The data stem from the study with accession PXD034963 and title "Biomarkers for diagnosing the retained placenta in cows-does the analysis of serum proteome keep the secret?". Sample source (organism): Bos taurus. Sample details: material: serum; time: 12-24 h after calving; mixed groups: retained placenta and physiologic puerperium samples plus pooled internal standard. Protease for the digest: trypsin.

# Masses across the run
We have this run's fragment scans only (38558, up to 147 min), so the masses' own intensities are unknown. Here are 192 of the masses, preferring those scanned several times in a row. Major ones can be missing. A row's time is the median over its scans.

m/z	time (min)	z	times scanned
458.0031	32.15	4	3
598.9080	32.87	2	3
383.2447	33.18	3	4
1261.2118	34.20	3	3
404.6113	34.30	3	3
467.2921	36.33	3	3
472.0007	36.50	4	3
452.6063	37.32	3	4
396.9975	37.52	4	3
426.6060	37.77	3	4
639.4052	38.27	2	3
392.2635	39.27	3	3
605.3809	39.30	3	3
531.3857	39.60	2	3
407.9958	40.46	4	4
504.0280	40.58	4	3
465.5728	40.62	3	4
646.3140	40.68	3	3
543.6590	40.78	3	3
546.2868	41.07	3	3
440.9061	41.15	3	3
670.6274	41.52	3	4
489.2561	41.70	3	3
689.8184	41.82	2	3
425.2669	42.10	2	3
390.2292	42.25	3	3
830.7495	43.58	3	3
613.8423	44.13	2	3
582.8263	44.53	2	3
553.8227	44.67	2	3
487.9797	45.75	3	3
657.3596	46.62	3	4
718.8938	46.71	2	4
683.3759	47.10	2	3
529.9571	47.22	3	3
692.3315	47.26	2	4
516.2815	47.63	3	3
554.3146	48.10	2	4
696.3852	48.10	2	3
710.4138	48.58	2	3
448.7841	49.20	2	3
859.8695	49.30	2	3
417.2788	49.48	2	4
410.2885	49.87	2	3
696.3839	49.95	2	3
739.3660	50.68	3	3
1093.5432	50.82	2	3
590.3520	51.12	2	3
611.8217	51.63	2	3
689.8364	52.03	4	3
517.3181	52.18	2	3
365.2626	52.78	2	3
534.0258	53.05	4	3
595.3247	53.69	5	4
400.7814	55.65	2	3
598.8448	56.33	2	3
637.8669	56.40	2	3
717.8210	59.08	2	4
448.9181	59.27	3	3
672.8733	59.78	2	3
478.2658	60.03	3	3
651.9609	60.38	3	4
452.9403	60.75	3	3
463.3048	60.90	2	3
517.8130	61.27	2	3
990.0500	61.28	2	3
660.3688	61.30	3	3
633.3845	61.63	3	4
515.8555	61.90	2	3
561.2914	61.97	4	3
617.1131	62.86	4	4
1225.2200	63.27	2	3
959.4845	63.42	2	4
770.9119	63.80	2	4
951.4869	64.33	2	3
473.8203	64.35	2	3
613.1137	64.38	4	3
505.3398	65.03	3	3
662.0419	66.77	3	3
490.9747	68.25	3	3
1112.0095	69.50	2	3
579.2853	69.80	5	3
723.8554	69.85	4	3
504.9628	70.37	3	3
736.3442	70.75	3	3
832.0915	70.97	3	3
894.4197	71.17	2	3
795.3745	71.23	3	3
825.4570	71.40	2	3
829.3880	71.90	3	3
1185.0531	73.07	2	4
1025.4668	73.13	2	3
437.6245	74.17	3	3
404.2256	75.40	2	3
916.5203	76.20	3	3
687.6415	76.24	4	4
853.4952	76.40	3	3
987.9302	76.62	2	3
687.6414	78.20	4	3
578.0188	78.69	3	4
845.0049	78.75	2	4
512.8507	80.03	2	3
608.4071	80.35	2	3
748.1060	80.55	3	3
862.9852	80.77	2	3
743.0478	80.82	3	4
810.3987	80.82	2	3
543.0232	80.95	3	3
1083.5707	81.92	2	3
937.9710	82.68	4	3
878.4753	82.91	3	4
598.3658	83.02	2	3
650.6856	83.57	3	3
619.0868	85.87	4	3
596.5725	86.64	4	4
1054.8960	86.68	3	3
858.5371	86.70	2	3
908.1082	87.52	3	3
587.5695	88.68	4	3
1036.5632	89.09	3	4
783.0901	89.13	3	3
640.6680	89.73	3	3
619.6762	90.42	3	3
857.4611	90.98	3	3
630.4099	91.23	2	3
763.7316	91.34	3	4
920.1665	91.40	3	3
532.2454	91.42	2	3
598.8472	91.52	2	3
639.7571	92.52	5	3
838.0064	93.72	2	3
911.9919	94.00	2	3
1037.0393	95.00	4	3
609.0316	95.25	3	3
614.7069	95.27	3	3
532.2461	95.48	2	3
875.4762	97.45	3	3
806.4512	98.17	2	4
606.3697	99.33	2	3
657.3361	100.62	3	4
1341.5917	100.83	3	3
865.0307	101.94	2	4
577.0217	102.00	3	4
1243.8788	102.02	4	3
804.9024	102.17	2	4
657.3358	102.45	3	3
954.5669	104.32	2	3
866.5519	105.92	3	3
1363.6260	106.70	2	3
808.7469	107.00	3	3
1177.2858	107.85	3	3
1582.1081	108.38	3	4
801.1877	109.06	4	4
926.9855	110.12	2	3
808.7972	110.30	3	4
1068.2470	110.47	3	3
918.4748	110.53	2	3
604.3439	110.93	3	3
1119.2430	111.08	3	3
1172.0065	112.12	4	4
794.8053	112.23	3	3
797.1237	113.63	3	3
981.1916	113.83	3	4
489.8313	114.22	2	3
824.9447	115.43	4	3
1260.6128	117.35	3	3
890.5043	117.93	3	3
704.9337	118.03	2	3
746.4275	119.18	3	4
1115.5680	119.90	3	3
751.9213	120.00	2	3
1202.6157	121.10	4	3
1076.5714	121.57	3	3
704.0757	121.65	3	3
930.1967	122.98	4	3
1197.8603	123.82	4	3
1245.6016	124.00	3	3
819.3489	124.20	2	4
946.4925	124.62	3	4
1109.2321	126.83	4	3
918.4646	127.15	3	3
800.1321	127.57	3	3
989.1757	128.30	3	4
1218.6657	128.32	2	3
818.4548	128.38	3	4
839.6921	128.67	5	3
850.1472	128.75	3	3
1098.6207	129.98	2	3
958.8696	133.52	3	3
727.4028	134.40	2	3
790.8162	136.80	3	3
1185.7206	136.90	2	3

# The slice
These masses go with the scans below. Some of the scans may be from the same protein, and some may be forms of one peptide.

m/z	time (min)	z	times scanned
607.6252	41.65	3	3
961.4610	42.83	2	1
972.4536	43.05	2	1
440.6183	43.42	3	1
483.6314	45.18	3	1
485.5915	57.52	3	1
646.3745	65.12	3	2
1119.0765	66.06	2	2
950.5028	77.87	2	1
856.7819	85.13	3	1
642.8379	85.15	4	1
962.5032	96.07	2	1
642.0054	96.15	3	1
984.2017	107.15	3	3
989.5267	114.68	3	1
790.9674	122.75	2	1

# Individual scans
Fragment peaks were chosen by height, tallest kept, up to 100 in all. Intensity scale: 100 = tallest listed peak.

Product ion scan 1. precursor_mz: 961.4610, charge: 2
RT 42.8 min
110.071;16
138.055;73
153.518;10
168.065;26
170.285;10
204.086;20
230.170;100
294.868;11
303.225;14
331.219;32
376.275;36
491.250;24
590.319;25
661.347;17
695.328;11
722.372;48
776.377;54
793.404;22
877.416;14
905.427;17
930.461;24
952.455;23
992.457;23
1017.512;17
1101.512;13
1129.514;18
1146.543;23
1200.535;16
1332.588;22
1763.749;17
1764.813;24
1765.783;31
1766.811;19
Peaks accounted for: 376.275 -> y1, 722.372 -> y4, 793.404 -> y5, 930.461 -> y6, 1017.512 -> y7, 1146.543 -> y8, 1332.588 -> y10, 331.219 -> b1, 491.250 -> b2, 590.319 -> b3, 661.347 -> b4, 776.377 -> b5, 905.427 -> b6, 992.457 -> b7, 1129.514 -> b8, 1200.535 -> b9, 303.225 -> a1, 1101.512 -> a8, 952.455 -> precursor-H2O²⁺, 110.071 -> immonium H, 230.170 -> cleaved tag
Sequence: [TMT6plex]-TC[Carbamidomethyl]VADESHAGC[Carbamidomethyl]EK[TMT6plex], 99%

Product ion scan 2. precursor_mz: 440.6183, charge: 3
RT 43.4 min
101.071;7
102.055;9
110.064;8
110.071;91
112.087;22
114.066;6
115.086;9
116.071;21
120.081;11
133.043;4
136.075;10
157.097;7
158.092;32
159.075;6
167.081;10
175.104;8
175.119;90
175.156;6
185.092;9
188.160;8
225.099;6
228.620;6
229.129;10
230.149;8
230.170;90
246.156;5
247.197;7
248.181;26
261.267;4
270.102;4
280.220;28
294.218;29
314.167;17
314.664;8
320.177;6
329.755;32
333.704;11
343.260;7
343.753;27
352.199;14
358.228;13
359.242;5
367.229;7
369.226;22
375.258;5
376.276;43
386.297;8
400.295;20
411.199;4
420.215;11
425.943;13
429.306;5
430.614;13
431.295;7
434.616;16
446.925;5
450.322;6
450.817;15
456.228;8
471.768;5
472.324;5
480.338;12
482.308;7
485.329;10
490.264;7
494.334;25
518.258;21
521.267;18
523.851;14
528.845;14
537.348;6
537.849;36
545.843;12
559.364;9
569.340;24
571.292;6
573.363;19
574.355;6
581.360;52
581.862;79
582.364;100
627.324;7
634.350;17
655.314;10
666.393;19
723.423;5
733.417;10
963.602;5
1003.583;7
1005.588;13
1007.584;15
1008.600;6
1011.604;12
Peaks accounted for: 175.119 -> y1, 246.156 -> y2, 420.215 -> y4, 521.267 -> y5, 634.350 -> y6, 733.417 -> y7, 294.218 -> b1²⁺, 343.753 -> b2²⁺, 400.295 -> b3²⁺, 450.817 -> b4²⁺, 494.334 -> b5²⁺, 537.849 -> b6²⁺, 573.363 -> b7²⁺, 158.092 -> y1-NH3, 229.129 -> y2-NH3, 485.329 -> b5-H2O²⁺, 528.845 -> b6-H2O²⁺, 434.616 -> precursor-H2O³⁺, 112.087 -> immonium R-NH3, 230.170 -> cleaved tag
Sequence: [TMT6plex]-K[TMT6plex]VLTSSAR, 99%

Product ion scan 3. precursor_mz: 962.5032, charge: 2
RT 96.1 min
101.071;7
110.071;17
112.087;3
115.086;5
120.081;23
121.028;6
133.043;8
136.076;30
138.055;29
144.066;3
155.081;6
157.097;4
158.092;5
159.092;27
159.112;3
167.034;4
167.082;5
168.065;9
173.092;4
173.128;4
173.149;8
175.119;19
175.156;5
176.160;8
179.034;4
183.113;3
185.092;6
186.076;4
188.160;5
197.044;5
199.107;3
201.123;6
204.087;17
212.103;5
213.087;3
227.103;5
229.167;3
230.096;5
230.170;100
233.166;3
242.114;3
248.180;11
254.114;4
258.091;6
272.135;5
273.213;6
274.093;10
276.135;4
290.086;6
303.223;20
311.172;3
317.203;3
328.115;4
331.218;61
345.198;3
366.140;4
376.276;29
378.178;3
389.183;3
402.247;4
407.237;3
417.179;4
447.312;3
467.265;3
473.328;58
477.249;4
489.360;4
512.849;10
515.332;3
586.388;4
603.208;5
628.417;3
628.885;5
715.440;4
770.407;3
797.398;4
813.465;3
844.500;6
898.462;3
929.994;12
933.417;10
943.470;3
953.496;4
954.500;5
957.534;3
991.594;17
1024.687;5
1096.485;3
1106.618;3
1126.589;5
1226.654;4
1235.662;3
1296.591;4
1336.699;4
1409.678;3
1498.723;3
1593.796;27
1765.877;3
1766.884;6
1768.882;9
Peaks accounted for: 175.119 -> y1, 402.247 -> y3, 515.332 -> y4, 628.417 -> y5, 715.440 -> y6, 991.594 -> y8, 1106.618 -> y9, 1235.662 -> y10, 933.417 -> b6, 1096.485 -> b7, 1296.591 -> b9, 1409.678 -> b10, 158.092 -> y1-NH3, 272.135 -> y2-NH3, 953.496 -> precursor-H2O²⁺, 112.087 -> immonium R-NH3, 133.043 -> immonium C(cam), 136.076 -> immonium Y, 230.170 -> cleaved tag
Sequence: [TMT6plex]-MPC[Carbamidomethyl]AEDYLSLILNR, 90%

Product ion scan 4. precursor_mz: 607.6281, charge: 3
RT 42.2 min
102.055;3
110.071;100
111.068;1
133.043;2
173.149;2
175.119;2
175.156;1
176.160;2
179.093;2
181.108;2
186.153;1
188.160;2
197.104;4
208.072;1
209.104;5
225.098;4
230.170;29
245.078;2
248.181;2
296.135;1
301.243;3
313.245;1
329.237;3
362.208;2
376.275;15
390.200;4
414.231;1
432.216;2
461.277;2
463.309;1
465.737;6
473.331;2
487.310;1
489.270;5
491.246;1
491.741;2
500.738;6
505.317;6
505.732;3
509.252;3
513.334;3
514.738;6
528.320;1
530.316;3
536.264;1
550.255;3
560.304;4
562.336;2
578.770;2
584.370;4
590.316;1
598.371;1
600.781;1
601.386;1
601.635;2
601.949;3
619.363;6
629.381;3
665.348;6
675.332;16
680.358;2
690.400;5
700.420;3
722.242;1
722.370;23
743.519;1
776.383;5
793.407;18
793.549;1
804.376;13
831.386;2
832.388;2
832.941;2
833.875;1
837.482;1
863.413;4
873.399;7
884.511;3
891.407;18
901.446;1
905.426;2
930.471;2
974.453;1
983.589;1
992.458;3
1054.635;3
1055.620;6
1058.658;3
Relative to scan 1, this peptide measures about 101.04 Da lighter. Recurring here: scan 1's y1, y4, y5 and y6. Moved by the same mass: scan 1's b2 to 390.200 (b1 here), b3 to 489.270 (b2 here), b4 to 560.304 (b3 here), b5 to 675.332 (b4 here), b6 to 804.376 (b5 here).
Peaks accounted for: 376.275 -> y1, 505.317 -> y2, 665.348 -> y3, 722.370 -> y4, 793.407 -> y5, 930.471 -> y6, 465.737 -> y6²⁺, 509.252 -> y7²⁺, 390.200 -> b1, 489.270 -> b2, 560.304 -> b3, 675.332 -> b4, 804.376 -> b5, 891.407 -> b6, 514.738 -> b7²⁺, 550.255 -> b8²⁺, 578.770 -> b9²⁺, 487.310 -> y2-H2O, 776.383 -> y5-NH3, 500.738 -> y7-NH3²⁺, 873.399 -> b6-H2O, 505.732 -> b7-H2O²⁺, 362.208 -> a1, 461.277 -> a2, 863.413 -> a6, 601.949 -> precursor-NH3³⁺, 181.108 -> internal HA-CO, 197.104 -> internal SH-CO, 209.104 -> internal HA, 225.098 -> internal SH, 245.078 -> internal DE, 296.135 -> internal SHA, 102.055 -> immonium E, 110.071 -> immonium H, 133.043 -> immonium C(cam), 230.170 -> cleaved tag
Sequence: [TMT6plex]-C[Carbamidomethyl]VADESHAGC[Carbamidomethyl]EK[TMT6plex], 99%

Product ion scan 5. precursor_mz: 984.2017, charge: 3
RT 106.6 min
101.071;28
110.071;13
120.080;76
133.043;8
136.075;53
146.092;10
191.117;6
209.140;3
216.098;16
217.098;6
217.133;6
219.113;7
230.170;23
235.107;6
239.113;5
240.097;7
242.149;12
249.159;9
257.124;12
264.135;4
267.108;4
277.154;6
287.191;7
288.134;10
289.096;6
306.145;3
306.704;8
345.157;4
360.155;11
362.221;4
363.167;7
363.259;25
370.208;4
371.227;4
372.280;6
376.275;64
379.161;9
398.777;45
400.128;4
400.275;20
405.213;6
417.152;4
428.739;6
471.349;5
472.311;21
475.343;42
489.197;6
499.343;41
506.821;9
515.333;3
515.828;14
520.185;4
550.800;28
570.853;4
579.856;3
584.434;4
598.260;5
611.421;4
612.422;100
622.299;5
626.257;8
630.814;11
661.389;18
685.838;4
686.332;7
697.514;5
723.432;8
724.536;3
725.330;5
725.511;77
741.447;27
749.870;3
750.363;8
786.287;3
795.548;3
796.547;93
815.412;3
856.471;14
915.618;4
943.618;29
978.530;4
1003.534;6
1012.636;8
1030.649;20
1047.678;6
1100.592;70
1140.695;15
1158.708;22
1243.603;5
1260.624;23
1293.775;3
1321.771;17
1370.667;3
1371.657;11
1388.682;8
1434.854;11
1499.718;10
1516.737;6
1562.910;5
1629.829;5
Peaks accounted for: 376.275 -> y1, 475.343 -> y2, 306.704 -> y3²⁺, 741.447 -> y4, 371.227 -> y4²⁺, 856.471 -> y5, 428.739 -> y5²⁺, 1003.534 -> y6, 1100.592 -> y7, 550.800 -> y7²⁺, 1260.624 -> y8, 630.814 -> y8²⁺, 1388.682 -> y9, 1516.737 -> y10, 1629.829 -> y11, 815.412 -> y11²⁺, 287.191 -> b1, 400.275 -> b2, 499.343 -> b3, 612.422 -> b4, 725.511 -> b5, 796.547 -> b6, 943.618 -> b7, 1030.649 -> b8, 1158.708 -> b9, 1321.771 -> b10, 1434.854 -> b11, 1562.910 -> b12, 723.432 -> y4-H2O, 362.221 -> y4-H2O²⁺, 1243.603 -> y8-NH3, 622.299 -> y8-NH3²⁺, 1370.667 -> y9-H2O, 1371.657 -> y9-NH3, 685.838 -> y9-H2O²⁺, 686.332 -> y9-NH3²⁺, 1499.718 -> y10-NH3, 749.870 -> y10-H2O²⁺, 750.363 -> y10-NH3²⁺, 1012.636 -> b8-H2O, 1140.695 -> b9-H2O, 372.280 -> a2, 471.349 -> a3, 584.434 -> a4, 697.514 -> a5, 915.618 -> a7, 1293.775 -> a10, 978.530 -> precursor-NH3³⁺, 191.117 -> internal AF-CO, 216.098 -> internal SQ, 217.098 -> internal FS-H2O, 219.113 -> internal AF, 235.107 -> internal FS, 239.113 -> internal EH-CO, 242.149 -> internal LQ, 249.159 -> internal YL-CO, 257.124 -> internal QQ, 267.108 -> internal EH, 277.154 -> internal YL, 288.134 -> internal AFS-H2O, 289.096 -> internal QC[Carbamidomethyl], 306.145 -> internal AFS, 345.157 -> internal FSQ-H2O, 360.155 -> internal PFD, 363.167 -> internal FSQ, 370.208 -> internal LQQ, 379.161 -> internal SQY, 405.213 -> internal QYL, 417.152 -> internal QQC[Carbamidomethyl], 489.197 -> internal PFDE, 520.185 -> internal C[Carbamidomethyl]PFD, 626.257 -> internal PFDEH, 101.071 -> immonium Q, 110.071 -> immonium H, 120.080 -> immonium F, 133.043 -> immonium C(cam), 136.075 -> immonium Y, 230.170 -> cleaved tag
Sequence: [TMT6plex]-GLVLIAFSQYLQQC[Carbamidomethyl]PFDEHVK[TMT6plex], 99%

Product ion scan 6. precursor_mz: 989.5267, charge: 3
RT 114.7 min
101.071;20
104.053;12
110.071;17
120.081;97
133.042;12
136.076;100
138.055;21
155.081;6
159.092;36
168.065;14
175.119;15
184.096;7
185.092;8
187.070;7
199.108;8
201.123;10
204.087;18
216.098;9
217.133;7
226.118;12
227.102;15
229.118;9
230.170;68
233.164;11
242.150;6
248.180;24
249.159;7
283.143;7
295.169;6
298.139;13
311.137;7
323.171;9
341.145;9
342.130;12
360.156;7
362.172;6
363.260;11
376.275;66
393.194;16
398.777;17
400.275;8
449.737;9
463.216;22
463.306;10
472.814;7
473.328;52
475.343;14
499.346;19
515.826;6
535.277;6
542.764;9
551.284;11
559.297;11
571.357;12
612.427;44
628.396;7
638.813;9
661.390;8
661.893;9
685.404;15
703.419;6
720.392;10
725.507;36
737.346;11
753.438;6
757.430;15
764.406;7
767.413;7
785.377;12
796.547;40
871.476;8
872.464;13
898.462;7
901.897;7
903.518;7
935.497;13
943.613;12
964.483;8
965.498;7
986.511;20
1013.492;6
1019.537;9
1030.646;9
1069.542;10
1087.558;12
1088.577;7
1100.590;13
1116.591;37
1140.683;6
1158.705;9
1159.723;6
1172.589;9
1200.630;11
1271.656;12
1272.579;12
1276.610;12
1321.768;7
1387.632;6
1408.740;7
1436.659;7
Relative to scan 5, the neutral mass is about 15.98 Da heavier. The peaks in common include that scan's b5, b6, b7, b8, b9, b10, y1 and y2. Moved by the same mass, divided by the ion's charge: scan 5's y5 to 872.464, y7 to 1116.591, y8 to 1276.610, y8²⁺ to 638.813.
Peaks accounted for: 376.275 -> y1, 475.343 -> y2, 628.396 -> y3, 872.464 -> y5, 1019.537 -> y6, 1116.591 -> y7, 1276.610 -> y8, 638.813 -> y8²⁺, 400.275 -> b2, 499.346 -> b3, 612.427 -> b4, 725.507 -> b5, 796.547 -> b6, 943.613 -> b7, 1030.646 -> b8, 1158.705 -> b9, 1321.768 -> b10, 360.156 -> internal PFD, 101.071 -> immonium Q, 110.071 -> immonium H, 120.081 -> immonium F, 133.042 -> immonium C(cam), 136.076 -> immonium Y, 230.170 -> cleaved tag
Sequence: [TMT6plex]-GLVLIAFSQYLQQC[Carbamidomethyl]PFDEH[Oxidation]VK[TMT6plex], 90%

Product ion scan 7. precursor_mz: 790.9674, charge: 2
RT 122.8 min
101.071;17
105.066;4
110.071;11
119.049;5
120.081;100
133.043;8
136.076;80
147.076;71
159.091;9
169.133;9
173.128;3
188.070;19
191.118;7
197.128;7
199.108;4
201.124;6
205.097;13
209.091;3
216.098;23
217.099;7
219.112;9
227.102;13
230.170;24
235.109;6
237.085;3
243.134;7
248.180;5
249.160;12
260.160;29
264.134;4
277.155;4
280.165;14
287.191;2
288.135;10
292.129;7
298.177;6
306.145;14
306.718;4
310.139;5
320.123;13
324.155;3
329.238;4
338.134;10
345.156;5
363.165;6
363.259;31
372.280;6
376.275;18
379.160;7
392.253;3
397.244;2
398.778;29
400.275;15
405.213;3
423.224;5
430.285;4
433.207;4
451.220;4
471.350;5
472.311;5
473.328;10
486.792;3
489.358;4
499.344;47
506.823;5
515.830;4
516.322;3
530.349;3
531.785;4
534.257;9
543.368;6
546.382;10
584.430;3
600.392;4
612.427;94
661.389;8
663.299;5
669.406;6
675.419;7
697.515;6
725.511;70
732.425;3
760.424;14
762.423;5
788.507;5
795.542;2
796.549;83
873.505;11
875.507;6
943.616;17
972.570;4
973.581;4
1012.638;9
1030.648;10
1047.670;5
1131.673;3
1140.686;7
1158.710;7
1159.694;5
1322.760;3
Against scan 5, this peptide measures about 1369.66 Da lighter. Recurring here: that scan's b2, b3, b4, b5, b6, b7, b8 and b9. Moved by the same mass: that scan's y10 to 147.076 (y1 here), y11 to 260.160 (y2 here).
Peaks accounted for: 147.076 -> y1, 260.160 -> y2, 423.224 -> y3, 287.191 -> b1, 400.275 -> b2, 499.344 -> b3, 612.427 -> b4, 725.511 -> b5, 796.549 -> b6, 943.616 -> b7, 1030.648 -> b8, 1158.710 -> b9, 243.134 -> y2-NH3, 405.213 -> y3-H2O, 534.257 -> y4-NH3, 1012.638 -> b8-H2O, 1140.686 -> b9-H2O, 372.280 -> a2, 471.350 -> a3, 584.430 -> a4, 697.515 -> a5, 191.118 -> internal AF-CO, 216.098 -> internal SQ, 217.099 -> internal FS-H2O, 219.112 -> internal AF, 235.109 -> internal FS, 249.160 -> internal YL-CO, 264.134 -> internal QY-CO, 277.155 -> internal YL, 288.135 -> internal AFS-H2O, 292.129 -> internal QY, 306.145 -> internal AFS, 345.156 -> internal FSQ-H2O, 363.165 -> internal FSQ, 379.160 -> internal SQY, 101.071 -> immonium Q, 120.081 -> immonium F, 136.076 -> immonium Y, 230.170 -> cleaved tag
Sequence: [TMT6plex]-GLVLIAFSQYLQ, 99%

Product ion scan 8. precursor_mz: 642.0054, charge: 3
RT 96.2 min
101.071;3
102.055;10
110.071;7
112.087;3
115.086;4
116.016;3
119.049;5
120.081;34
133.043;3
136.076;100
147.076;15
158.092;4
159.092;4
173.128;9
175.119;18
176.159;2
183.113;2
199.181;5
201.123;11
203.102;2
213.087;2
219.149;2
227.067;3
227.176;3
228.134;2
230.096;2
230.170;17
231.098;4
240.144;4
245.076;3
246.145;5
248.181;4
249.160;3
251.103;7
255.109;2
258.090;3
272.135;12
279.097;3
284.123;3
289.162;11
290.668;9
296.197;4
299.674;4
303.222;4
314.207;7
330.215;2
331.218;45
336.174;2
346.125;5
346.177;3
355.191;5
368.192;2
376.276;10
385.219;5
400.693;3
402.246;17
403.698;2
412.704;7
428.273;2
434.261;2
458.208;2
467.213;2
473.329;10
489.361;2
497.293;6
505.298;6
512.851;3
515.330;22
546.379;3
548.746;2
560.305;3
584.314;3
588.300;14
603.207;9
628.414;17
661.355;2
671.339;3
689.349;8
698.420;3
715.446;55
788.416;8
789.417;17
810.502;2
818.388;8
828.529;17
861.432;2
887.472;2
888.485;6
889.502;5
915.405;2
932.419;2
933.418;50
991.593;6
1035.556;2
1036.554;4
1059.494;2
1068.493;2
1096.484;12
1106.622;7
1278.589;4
The same neutral mass as scan 3, in a different charge state and at about the same time. Recurring here: that scan's y1, y3, y4, y5, y6, y8 and y9.
Peaks accounted for: 175.119 -> y1, 289.162 -> y2, 402.246 -> y3, 515.330 -> y4, 628.414 -> y5, 715.446 -> y6, 828.529 -> y7, 991.593 -> y8, 1106.622 -> y9, 158.092 -> y1-NH3, 272.135 -> y2-NH3, 385.219 -> y3-NH3, 698.420 -> y6-NH3, 173.128 -> internal LS-CO, 183.113 -> internal LS-H2O, 199.181 -> internal LI-CO, 201.123 -> internal LS, 227.067 -> internal ED-H2O, 227.176 -> internal LI, 228.134 -> internal LN, 230.096 -> internal PC[Carbamidomethyl]-CO, 245.076 -> internal ED, 251.103 -> internal DY-CO, 258.090 -> internal PC[Carbamidomethyl], 279.097 -> internal DY, 296.197 -> internal LSL-H2O, 314.207 -> internal LSL, 102.055 -> immonium E, 112.087 -> immonium R-NH3, 133.043 -> immonium C(cam), 136.076 -> immonium Y, 230.170 -> cleaved tag
Sequence: [TMT6plex]-MPC[Carbamidomethyl]AEDYLSLILNR, 90%

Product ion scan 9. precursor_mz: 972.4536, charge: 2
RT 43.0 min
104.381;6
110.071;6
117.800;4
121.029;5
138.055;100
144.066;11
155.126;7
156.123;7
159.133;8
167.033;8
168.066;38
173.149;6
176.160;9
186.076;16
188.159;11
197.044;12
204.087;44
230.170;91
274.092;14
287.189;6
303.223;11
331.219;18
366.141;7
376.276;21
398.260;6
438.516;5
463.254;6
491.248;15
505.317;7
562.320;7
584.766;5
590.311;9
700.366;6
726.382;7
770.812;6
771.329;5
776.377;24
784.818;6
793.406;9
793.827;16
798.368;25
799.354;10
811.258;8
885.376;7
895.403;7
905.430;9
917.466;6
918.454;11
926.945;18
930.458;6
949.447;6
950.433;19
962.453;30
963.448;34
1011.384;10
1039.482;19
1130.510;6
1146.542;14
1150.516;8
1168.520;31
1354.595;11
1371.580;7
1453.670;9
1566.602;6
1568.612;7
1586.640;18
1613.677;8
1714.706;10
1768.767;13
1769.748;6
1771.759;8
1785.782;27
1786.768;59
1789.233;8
Peaks accounted for: none
Sequence: no peptide assigned

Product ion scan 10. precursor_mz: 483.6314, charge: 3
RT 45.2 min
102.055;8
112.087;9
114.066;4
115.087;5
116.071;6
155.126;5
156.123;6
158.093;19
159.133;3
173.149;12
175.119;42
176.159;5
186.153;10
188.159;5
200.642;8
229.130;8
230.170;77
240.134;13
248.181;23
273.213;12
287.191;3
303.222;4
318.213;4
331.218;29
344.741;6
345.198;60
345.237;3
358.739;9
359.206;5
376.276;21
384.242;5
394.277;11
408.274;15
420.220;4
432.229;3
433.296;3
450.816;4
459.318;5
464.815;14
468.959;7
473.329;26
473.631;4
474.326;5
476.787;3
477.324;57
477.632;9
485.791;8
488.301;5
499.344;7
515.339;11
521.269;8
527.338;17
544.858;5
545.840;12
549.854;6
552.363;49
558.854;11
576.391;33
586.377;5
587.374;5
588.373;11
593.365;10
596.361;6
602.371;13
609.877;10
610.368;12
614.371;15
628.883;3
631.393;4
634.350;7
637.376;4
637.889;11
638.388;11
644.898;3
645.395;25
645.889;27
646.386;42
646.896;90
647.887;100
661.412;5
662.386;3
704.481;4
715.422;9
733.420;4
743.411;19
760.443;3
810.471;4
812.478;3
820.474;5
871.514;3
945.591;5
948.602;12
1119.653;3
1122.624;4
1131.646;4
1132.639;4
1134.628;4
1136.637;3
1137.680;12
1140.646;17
Compared with scan 2, this peptide measures about 129.04 Da heavier. Shared peaks include scan 2's y1, y4, y5, y6 and y7. Moved by the same mass, divided by the ion's charge: scan 2's b1²⁺ to 358.739 (b2²⁺ here), b2²⁺ to 408.274 (b3²⁺ here), b3²⁺ to 464.815 (b4²⁺ here), b4²⁺ to 515.339 (b5²⁺ here), b5²⁺ to 558.854 (b6²⁺ here).
Peaks accounted for: 175.119 -> y1, 420.220 -> y4, 521.269 -> y5, 634.350 -> y6, 733.420 -> y7, 545.840 -> y8²⁺, 358.739 -> b2²⁺, 408.274 -> b3²⁺, 464.815 -> b4²⁺, 515.339 -> b5²⁺, 558.854 -> b6²⁺, 602.371 -> b7²⁺, 637.889 -> b8²⁺, 158.093 -> y1-NH3, 229.130 -> y2-NH3, 549.854 -> b6-H2O²⁺, 593.365 -> b7-H2O²⁺, 628.883 -> b8-H2O²⁺, 331.218 -> a1, 477.632 -> precursor-H2O³⁺, 102.055 -> immonium E, 112.087 -> immonium R-NH3, 230.170 -> cleaved tag, 638.388 -> b8²⁺+i
Sequence: [TMT6plex]-EK[TMT6plex]VLTSSAR, 99%

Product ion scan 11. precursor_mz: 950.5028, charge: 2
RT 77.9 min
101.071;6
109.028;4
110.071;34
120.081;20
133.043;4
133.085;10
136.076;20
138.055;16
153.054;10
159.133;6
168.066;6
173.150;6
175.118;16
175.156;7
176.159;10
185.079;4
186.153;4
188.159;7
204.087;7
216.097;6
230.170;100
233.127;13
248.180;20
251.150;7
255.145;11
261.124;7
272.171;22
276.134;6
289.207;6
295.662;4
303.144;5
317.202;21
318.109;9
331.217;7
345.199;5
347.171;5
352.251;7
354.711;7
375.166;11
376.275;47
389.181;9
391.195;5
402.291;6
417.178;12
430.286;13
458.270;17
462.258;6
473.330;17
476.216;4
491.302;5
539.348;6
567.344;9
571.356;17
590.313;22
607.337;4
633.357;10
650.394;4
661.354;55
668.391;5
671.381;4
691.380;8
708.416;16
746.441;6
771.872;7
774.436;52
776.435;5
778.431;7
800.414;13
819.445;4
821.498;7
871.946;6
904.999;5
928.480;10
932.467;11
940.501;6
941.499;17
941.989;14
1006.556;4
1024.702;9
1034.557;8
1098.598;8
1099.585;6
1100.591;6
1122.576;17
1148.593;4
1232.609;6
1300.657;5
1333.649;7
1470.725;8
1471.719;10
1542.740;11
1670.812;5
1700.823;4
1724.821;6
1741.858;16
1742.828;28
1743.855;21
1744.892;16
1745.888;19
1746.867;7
Peaks accounted for: 376.275 -> y1, 778.431 -> y4, 1232.609 -> y8, 1470.725 -> y10, 317.202 -> b1, 430.286 -> b2, 567.344 -> b3, 668.391 -> b4, 1122.576 -> b8, 289.207 -> a1, 402.291 -> a2, 539.348 -> a3, 941.499 -> precursor-H2O²⁺, 941.989 -> precursor-NH3²⁺, 110.071 -> immonium H, 120.081 -> immonium F, 133.043 -> immonium C(cam), 230.170 -> cleaved tag, 1471.719 -> y10+i
Sequence: [TMT6plex]-SLHTLFGDELC[Carbamidomethyl]K[TMT6plex], carrying a sodium ion in place of a proton (+21.982 Da) at an undetermined site, 50%; alternatively other, 50%

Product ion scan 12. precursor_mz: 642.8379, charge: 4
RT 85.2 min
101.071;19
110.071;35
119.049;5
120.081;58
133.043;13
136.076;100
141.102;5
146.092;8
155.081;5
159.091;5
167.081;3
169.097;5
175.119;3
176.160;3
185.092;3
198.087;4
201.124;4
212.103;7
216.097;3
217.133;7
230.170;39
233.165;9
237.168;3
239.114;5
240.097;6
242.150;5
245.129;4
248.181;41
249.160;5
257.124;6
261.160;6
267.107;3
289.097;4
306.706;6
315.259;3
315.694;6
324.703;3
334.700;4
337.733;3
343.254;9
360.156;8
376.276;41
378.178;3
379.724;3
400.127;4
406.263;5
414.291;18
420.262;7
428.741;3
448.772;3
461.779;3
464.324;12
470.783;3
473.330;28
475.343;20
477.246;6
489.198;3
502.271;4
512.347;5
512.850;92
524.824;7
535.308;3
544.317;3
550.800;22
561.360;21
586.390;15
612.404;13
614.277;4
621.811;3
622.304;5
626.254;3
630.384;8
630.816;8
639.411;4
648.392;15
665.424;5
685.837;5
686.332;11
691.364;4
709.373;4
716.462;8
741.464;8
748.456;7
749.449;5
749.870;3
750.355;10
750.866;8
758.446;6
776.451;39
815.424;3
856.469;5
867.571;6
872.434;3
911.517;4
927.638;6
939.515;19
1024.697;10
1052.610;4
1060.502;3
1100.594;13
Compared with scan 5, the neutral mass is about 382.26 Da lighter. Shared peaks include scan 5's y2, y3²⁺, y5, y5²⁺, y7, y7²⁺, y8²⁺ and y11²⁺. Moved by the same mass: that scan's b5 to 343.254 (b1 here), b6 to 414.291 (b2 here), b7 to 561.360 (b3 here), b8 to 648.392 (b4 here), b9 to 776.451 (b5 here).
Peaks accounted for: 376.276 -> y1, 475.343 -> y2, 612.404 -> y3, 306.706 -> y3²⁺, 856.469 -> y5, 428.741 -> y5²⁺, 502.271 -> y6²⁺, 1100.594 -> y7, 550.800 -> y7²⁺, 630.816 -> y8²⁺, 815.424 -> y11²⁺, 343.254 -> b1, 414.291 -> b2, 561.360 -> b3, 648.392 -> b4, 776.451 -> b5, 939.515 -> b6, 621.811 -> y8-H2O²⁺, 622.304 -> y8-NH3²⁺, 685.837 -> y9-H2O²⁺, 686.332 -> y9-NH3²⁺, 749.870 -> y10-H2O²⁺, 750.355 -> y10-NH3²⁺, 630.384 -> b4-H2O, 758.446 -> b5-H2O, 315.259 -> a1, 748.456 -> a5, 911.517 -> a6, 198.087 -> internal SQ-H2O, 216.097 -> internal SQ, 217.133 -> internal PF-CO, 239.114 -> internal EH-CO, 242.150 -> internal LQ, 245.129 -> internal PF, 257.124 -> internal QQ, 267.107 -> internal EH, 289.097 -> internal QC[Carbamidomethyl], 360.156 -> internal PFD, 489.198 -> internal PFDE, 626.254 -> internal PFDEH, 101.071 -> immonium Q, 110.071 -> immonium H, 120.081 -> immonium F, 133.043 -> immonium C(cam), 136.076 -> immonium Y, 230.170 -> cleaved tag
Sequence: [TMT6plex]-IAFSQYLQQC[Carbamidomethyl]PFDEHVK[TMT6plex], 99%

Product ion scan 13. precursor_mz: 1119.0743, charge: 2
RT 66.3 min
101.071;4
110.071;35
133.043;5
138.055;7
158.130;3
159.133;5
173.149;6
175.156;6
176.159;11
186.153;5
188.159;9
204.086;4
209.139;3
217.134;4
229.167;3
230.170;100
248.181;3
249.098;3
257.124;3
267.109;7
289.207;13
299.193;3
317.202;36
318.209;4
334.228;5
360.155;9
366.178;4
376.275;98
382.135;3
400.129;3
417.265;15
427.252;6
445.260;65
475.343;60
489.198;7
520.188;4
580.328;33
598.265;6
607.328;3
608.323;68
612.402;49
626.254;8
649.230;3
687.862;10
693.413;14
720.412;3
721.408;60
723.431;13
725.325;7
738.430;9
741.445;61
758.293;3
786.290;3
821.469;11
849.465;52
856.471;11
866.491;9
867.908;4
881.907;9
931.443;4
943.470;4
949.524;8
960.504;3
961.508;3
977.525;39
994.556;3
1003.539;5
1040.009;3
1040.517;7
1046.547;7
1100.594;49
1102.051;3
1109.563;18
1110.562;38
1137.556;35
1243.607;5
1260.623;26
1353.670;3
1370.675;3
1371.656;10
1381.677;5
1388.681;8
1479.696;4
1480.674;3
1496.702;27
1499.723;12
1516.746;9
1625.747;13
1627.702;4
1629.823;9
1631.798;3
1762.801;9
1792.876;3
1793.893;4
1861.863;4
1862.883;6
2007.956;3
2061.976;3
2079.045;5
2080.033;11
Relative to scan 12, the neutral mass is about 331.19 Da lighter. Recurring here: scan 12's y1, y2, y3, y5 and y7. Shifted by that mass: that scan's b4 to 317.202 (b1 here), b5 to 445.260 (b2 here), b6 to 608.323 (b3 here).
Peaks accounted for: 376.275 -> y1, 475.343 -> y2, 612.402 -> y3, 741.445 -> y4, 856.471 -> y5, 1003.539 -> y6, 1100.594 -> y7, 1260.623 -> y8, 1388.681 -> y9, 1516.746 -> y10, 1629.823 -> y11, 1792.876 -> y12, 317.202 -> b1, 445.260 -> b2, 608.323 -> b3, 721.408 -> b4, 849.465 -> b5, 977.525 -> b6, 1137.556 -> b7, 1381.677 -> b9, 1496.702 -> b10, 1625.747 -> b11, 1762.801 -> b12, 881.907 -> b12²⁺, 1861.863 -> b13, 931.443 -> b13²⁺, 723.431 -> y4-H2O, 1243.607 -> y8-NH3, 1370.675 -> y9-H2O, 1371.656 -> y9-NH3, 1499.723 -> y10-NH3, 427.252 -> b2-H2O, 960.504 -> b6-NH3, 289.207 -> a1, 417.265 -> a2, 580.328 -> a3, 693.413 -> a4, 821.469 -> a5, 949.524 -> a6, 1109.563 -> a7, 1110.562 -> precursor-NH3²⁺, 249.098 -> internal EH-H2O, 257.124 -> internal QQ, 267.109 -> internal EH, 360.155 -> internal PFD, 366.178 -> internal EHV, 382.135 -> internal DEH, 489.198 -> internal PFDE, 520.188 -> internal C[Carbamidomethyl]PFD, 626.254 -> internal PFDEH, 725.325 -> internal PFDEHV, 101.071 -> immonium Q, 110.071 -> immonium H, 133.043 -> immonium C(cam), 230.170 -> cleaved tag, 1793.893 -> y12+i
Sequence: [TMT6plex]-SQYLQQC[Carbamidomethyl]PFDEHVK[TMT6plex], 99%

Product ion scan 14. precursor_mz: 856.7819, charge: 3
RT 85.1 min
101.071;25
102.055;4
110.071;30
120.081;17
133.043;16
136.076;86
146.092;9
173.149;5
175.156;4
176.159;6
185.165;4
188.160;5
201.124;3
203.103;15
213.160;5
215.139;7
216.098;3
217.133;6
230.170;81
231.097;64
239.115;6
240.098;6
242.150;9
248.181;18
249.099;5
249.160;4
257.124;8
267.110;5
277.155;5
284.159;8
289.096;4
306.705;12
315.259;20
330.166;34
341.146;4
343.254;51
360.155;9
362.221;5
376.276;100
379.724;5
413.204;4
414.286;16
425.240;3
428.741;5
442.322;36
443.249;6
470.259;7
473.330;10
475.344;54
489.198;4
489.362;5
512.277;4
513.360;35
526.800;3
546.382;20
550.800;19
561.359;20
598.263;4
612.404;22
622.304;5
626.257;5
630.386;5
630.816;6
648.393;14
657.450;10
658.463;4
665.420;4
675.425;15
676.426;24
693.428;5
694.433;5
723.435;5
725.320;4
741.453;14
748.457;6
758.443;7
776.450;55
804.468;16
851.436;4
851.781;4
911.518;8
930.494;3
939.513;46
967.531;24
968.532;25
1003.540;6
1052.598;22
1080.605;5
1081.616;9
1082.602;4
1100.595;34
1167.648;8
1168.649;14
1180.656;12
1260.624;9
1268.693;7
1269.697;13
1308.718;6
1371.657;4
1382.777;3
Same neutral mass as scan 12, at another charge and at about the same time. The peaks in common include that scan's y1, y2, y3, y3²⁺, y5²⁺, y7, y7²⁺ and y8²⁺.
Peaks accounted for: 376.276 -> y1, 475.344 -> y2, 612.404 -> y3, 306.705 -> y3²⁺, 741.453 -> y4, 428.741 -> y5²⁺, 1003.540 -> y6, 1100.595 -> y7, 550.800 -> y7²⁺, 1260.624 -> y8, 630.816 -> y8²⁺, 343.254 -> b1, 561.359 -> b3, 648.393 -> b4, 776.450 -> b5, 939.513 -> b6, 1052.598 -> b7, 1180.656 -> b8, 1308.718 -> b9, 723.435 -> y4-H2O, 362.221 -> y4-H2O²⁺, 622.304 -> y8-NH3²⁺, 1371.657 -> y9-NH3, 630.386 -> b4-H2O, 758.443 -> b5-H2O, 315.259 -> a1, 748.457 -> a5, 911.518 -> a6, 216.098 -> internal SQ, 239.115 -> internal EH-CO, 242.150 -> internal LQ, 249.099 -> internal EH-H2O, 249.160 -> internal YL-CO, 257.124 -> internal QQ, 267.110 -> internal EH, 277.155 -> internal YL, 289.096 -> internal QC[Carbamidomethyl], 360.155 -> internal PFD, 489.198 -> internal PFDE, 626.257 -> internal PFDEH, 725.320 -> internal PFDEHV, 101.071 -> immonium Q, 102.055 -> immonium E, 110.071 -> immonium H, 120.081 -> immonium F, 133.043 -> immonium C(cam), 136.076 -> immonium Y, 230.170 -> cleaved tag
Sequence: [TMT6plex]-IAFSQYLQQC[Carbamidomethyl]PFDEHVK[TMT6plex], 99%

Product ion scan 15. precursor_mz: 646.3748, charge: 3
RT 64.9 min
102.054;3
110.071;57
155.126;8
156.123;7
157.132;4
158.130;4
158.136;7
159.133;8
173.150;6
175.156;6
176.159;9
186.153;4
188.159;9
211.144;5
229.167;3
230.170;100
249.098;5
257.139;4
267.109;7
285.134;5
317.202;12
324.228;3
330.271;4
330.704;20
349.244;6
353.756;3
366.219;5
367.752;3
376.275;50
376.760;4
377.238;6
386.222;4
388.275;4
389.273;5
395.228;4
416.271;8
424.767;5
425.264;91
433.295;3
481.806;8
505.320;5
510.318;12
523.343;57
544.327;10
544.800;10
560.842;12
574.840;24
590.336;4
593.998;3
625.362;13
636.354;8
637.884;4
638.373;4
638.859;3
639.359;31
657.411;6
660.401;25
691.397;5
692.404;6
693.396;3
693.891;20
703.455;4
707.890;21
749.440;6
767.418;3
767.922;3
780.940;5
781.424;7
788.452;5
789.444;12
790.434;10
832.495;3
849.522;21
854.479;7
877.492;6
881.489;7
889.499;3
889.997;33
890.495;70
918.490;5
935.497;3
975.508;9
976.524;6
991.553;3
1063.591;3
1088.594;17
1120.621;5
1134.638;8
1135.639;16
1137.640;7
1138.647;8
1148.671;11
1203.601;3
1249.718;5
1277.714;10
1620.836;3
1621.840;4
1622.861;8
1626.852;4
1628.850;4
Peaks accounted for: 376.275 -> y1, 523.343 -> y2, 660.401 -> y3, 330.704 -> y3²⁺, 789.444 -> y4, 395.228 -> y4²⁺, 918.490 -> y5, 975.508 -> y6, 1088.594 -> y7, 544.800 -> y7²⁺, 780.940 -> y9²⁺, 377.238 -> b1, 367.752 -> b2²⁺, 849.522 -> b3, 425.264 -> b3²⁺, 481.806 -> b4²⁺, 510.318 -> b5²⁺, 1148.671 -> b6, 574.840 -> b6²⁺, 1277.714 -> b7, 639.359 -> b7²⁺, 707.890 -> b8²⁺, 781.424 -> b9²⁺, 386.222 -> y4-H2O²⁺, 832.495 -> b3-NH3, 349.244 -> a1, 1249.718 -> a7, 249.098 -> internal EH-H2O, 257.139 -> internal HF-CO, 267.109 -> internal EH, 285.134 -> internal HF, 102.054 -> immonium E, 110.071 -> immonium H, 230.170 -> cleaved tag
Sequence: [TMT6plex]-FK[TMT6plex]DLGEEHFK[TMT6plex], 99%
Probably mixed in: [TMT6plex]-SVQLMEK[TMT6plex], charge 2, m/z 646.89; its peaks: 416.271 -> b2, 505.320 -> y2, 544.327 -> b3, 636.354 -> y3, 657.411 -> b4, 749.440 -> y4, 788.452 -> b5

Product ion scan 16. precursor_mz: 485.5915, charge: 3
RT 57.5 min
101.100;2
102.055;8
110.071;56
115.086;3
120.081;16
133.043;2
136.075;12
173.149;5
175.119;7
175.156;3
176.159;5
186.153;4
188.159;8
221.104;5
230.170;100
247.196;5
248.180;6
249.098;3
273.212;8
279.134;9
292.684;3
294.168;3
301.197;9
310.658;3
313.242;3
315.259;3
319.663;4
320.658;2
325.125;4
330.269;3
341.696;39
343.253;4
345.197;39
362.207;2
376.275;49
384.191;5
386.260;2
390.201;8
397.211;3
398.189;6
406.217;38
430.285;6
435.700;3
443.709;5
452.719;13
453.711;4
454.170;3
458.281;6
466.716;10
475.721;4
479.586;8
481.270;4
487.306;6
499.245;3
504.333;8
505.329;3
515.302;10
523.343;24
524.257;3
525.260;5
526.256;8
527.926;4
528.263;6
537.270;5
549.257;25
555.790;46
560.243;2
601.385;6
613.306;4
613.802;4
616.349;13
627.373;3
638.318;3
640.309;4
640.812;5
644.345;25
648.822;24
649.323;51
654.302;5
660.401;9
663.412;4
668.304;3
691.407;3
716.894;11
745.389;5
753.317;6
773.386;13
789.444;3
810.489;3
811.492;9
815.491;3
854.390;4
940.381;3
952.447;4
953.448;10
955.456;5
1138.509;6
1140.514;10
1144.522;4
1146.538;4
Compared with scan 15, the neutral mass is about 482.35 Da lighter. Shared peaks include that scan's y1, y2 and y3. Shifted by that mass, divided by the ion's charge: that scan's b8²⁺ to 466.716 (b6²⁺ here).
Peaks accounted for: 376.275 -> y1, 523.343 -> y2, 660.401 -> y3, 406.217 -> y4²⁺, 499.245 -> y6²⁺, 555.790 -> y7²⁺, 345.197 -> b1, 458.281 -> b2, 515.302 -> b3, 644.345 -> b4, 466.716 -> b6²⁺, 505.329 -> y2-H2O, 397.211 -> y4-H2O²⁺, 430.285 -> a2, 487.306 -> a3, 616.349 -> a4, 479.586 -> precursor-H2O³⁺, 102.055 -> immonium E, 110.071 -> immonium H, 120.081 -> immonium F, 230.170 -> cleaved tag
Sequence: [TMT6plex]-DLGEEHFK[TMT6plex] with a sodium ion in place of a proton (+21.982 Da); the site is not settled, 90%

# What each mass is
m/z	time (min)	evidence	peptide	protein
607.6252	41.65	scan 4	[TMT6plex]-C[Carbamidomethyl]VADESHAGC[Carbamidomethyl]EK[TMT6plex]	ALB
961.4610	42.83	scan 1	[TMT6plex]-TC[Carbamidomethyl]VADESHAGC[Carbamidomethyl]EK[TMT6plex]	ALB
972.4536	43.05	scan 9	unlabelled	-
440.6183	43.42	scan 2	[TMT6plex]-K[TMT6plex]VLTSSAR	a variant or close relative of ALB
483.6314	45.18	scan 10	[TMT6plex]-EK[TMT6plex]VLTSSAR	a variant or close relative of ALB
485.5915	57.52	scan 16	[TMT6plex]-DLGEEHFK[TMT6plex], carrying a sodium ion in place of a proton (+21.982 Da) at an undetermined site	ALB
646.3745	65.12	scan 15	[TMT6plex]-FK[TMT6plex]DLGEEHFK[TMT6plex]	ALB
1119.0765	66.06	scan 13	[TMT6plex]-SQYLQQC[Carbamidomethyl]PFDEHVK[TMT6plex]	ALB
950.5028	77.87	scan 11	[TMT6plex]-SLHTLFGDELC[Carbamidomethyl]K[TMT6plex] plus a sodium ion in place of a proton (+21.982 Da), site not determined (uncertain)	ALB, if the peptide is right
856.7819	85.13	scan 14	[TMT6plex]-IAFSQYLQQC[Carbamidomethyl]PFDEHVK[TMT6plex]	ALB
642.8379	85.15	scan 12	[TMT6plex]-IAFSQYLQQC[Carbamidomethyl]PFDEHVK[TMT6plex]	ALB
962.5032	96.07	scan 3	[TMT6plex]-MPC[Carbamidomethyl]AEDYLSLILNR	a variant or close relative of ALB
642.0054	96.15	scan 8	[TMT6plex]-MPC[Carbamidomethyl]AEDYLSLILNR	a variant or close relative of ALB
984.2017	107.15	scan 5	[TMT6plex]-GLVLIAFSQYLQQC[Carbamidomethyl]PFDEHVK[TMT6plex]	ALB
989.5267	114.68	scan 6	[TMT6plex]-GLVLIAFSQYLQQC[Carbamidomethyl]PFDEH[Oxidation]VK[TMT6plex]	ALB
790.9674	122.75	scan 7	[TMT6plex]-GLVLIAFSQYLQ	ALB

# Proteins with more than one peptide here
- Scans 1, 2, 3, 4, 5, 6, 7, 8, 10, 12, 13, 14, 15 and 16: 11 peptides of Albumin (ALB, P02769) or of its close relatives. Scan 11 may belong here too.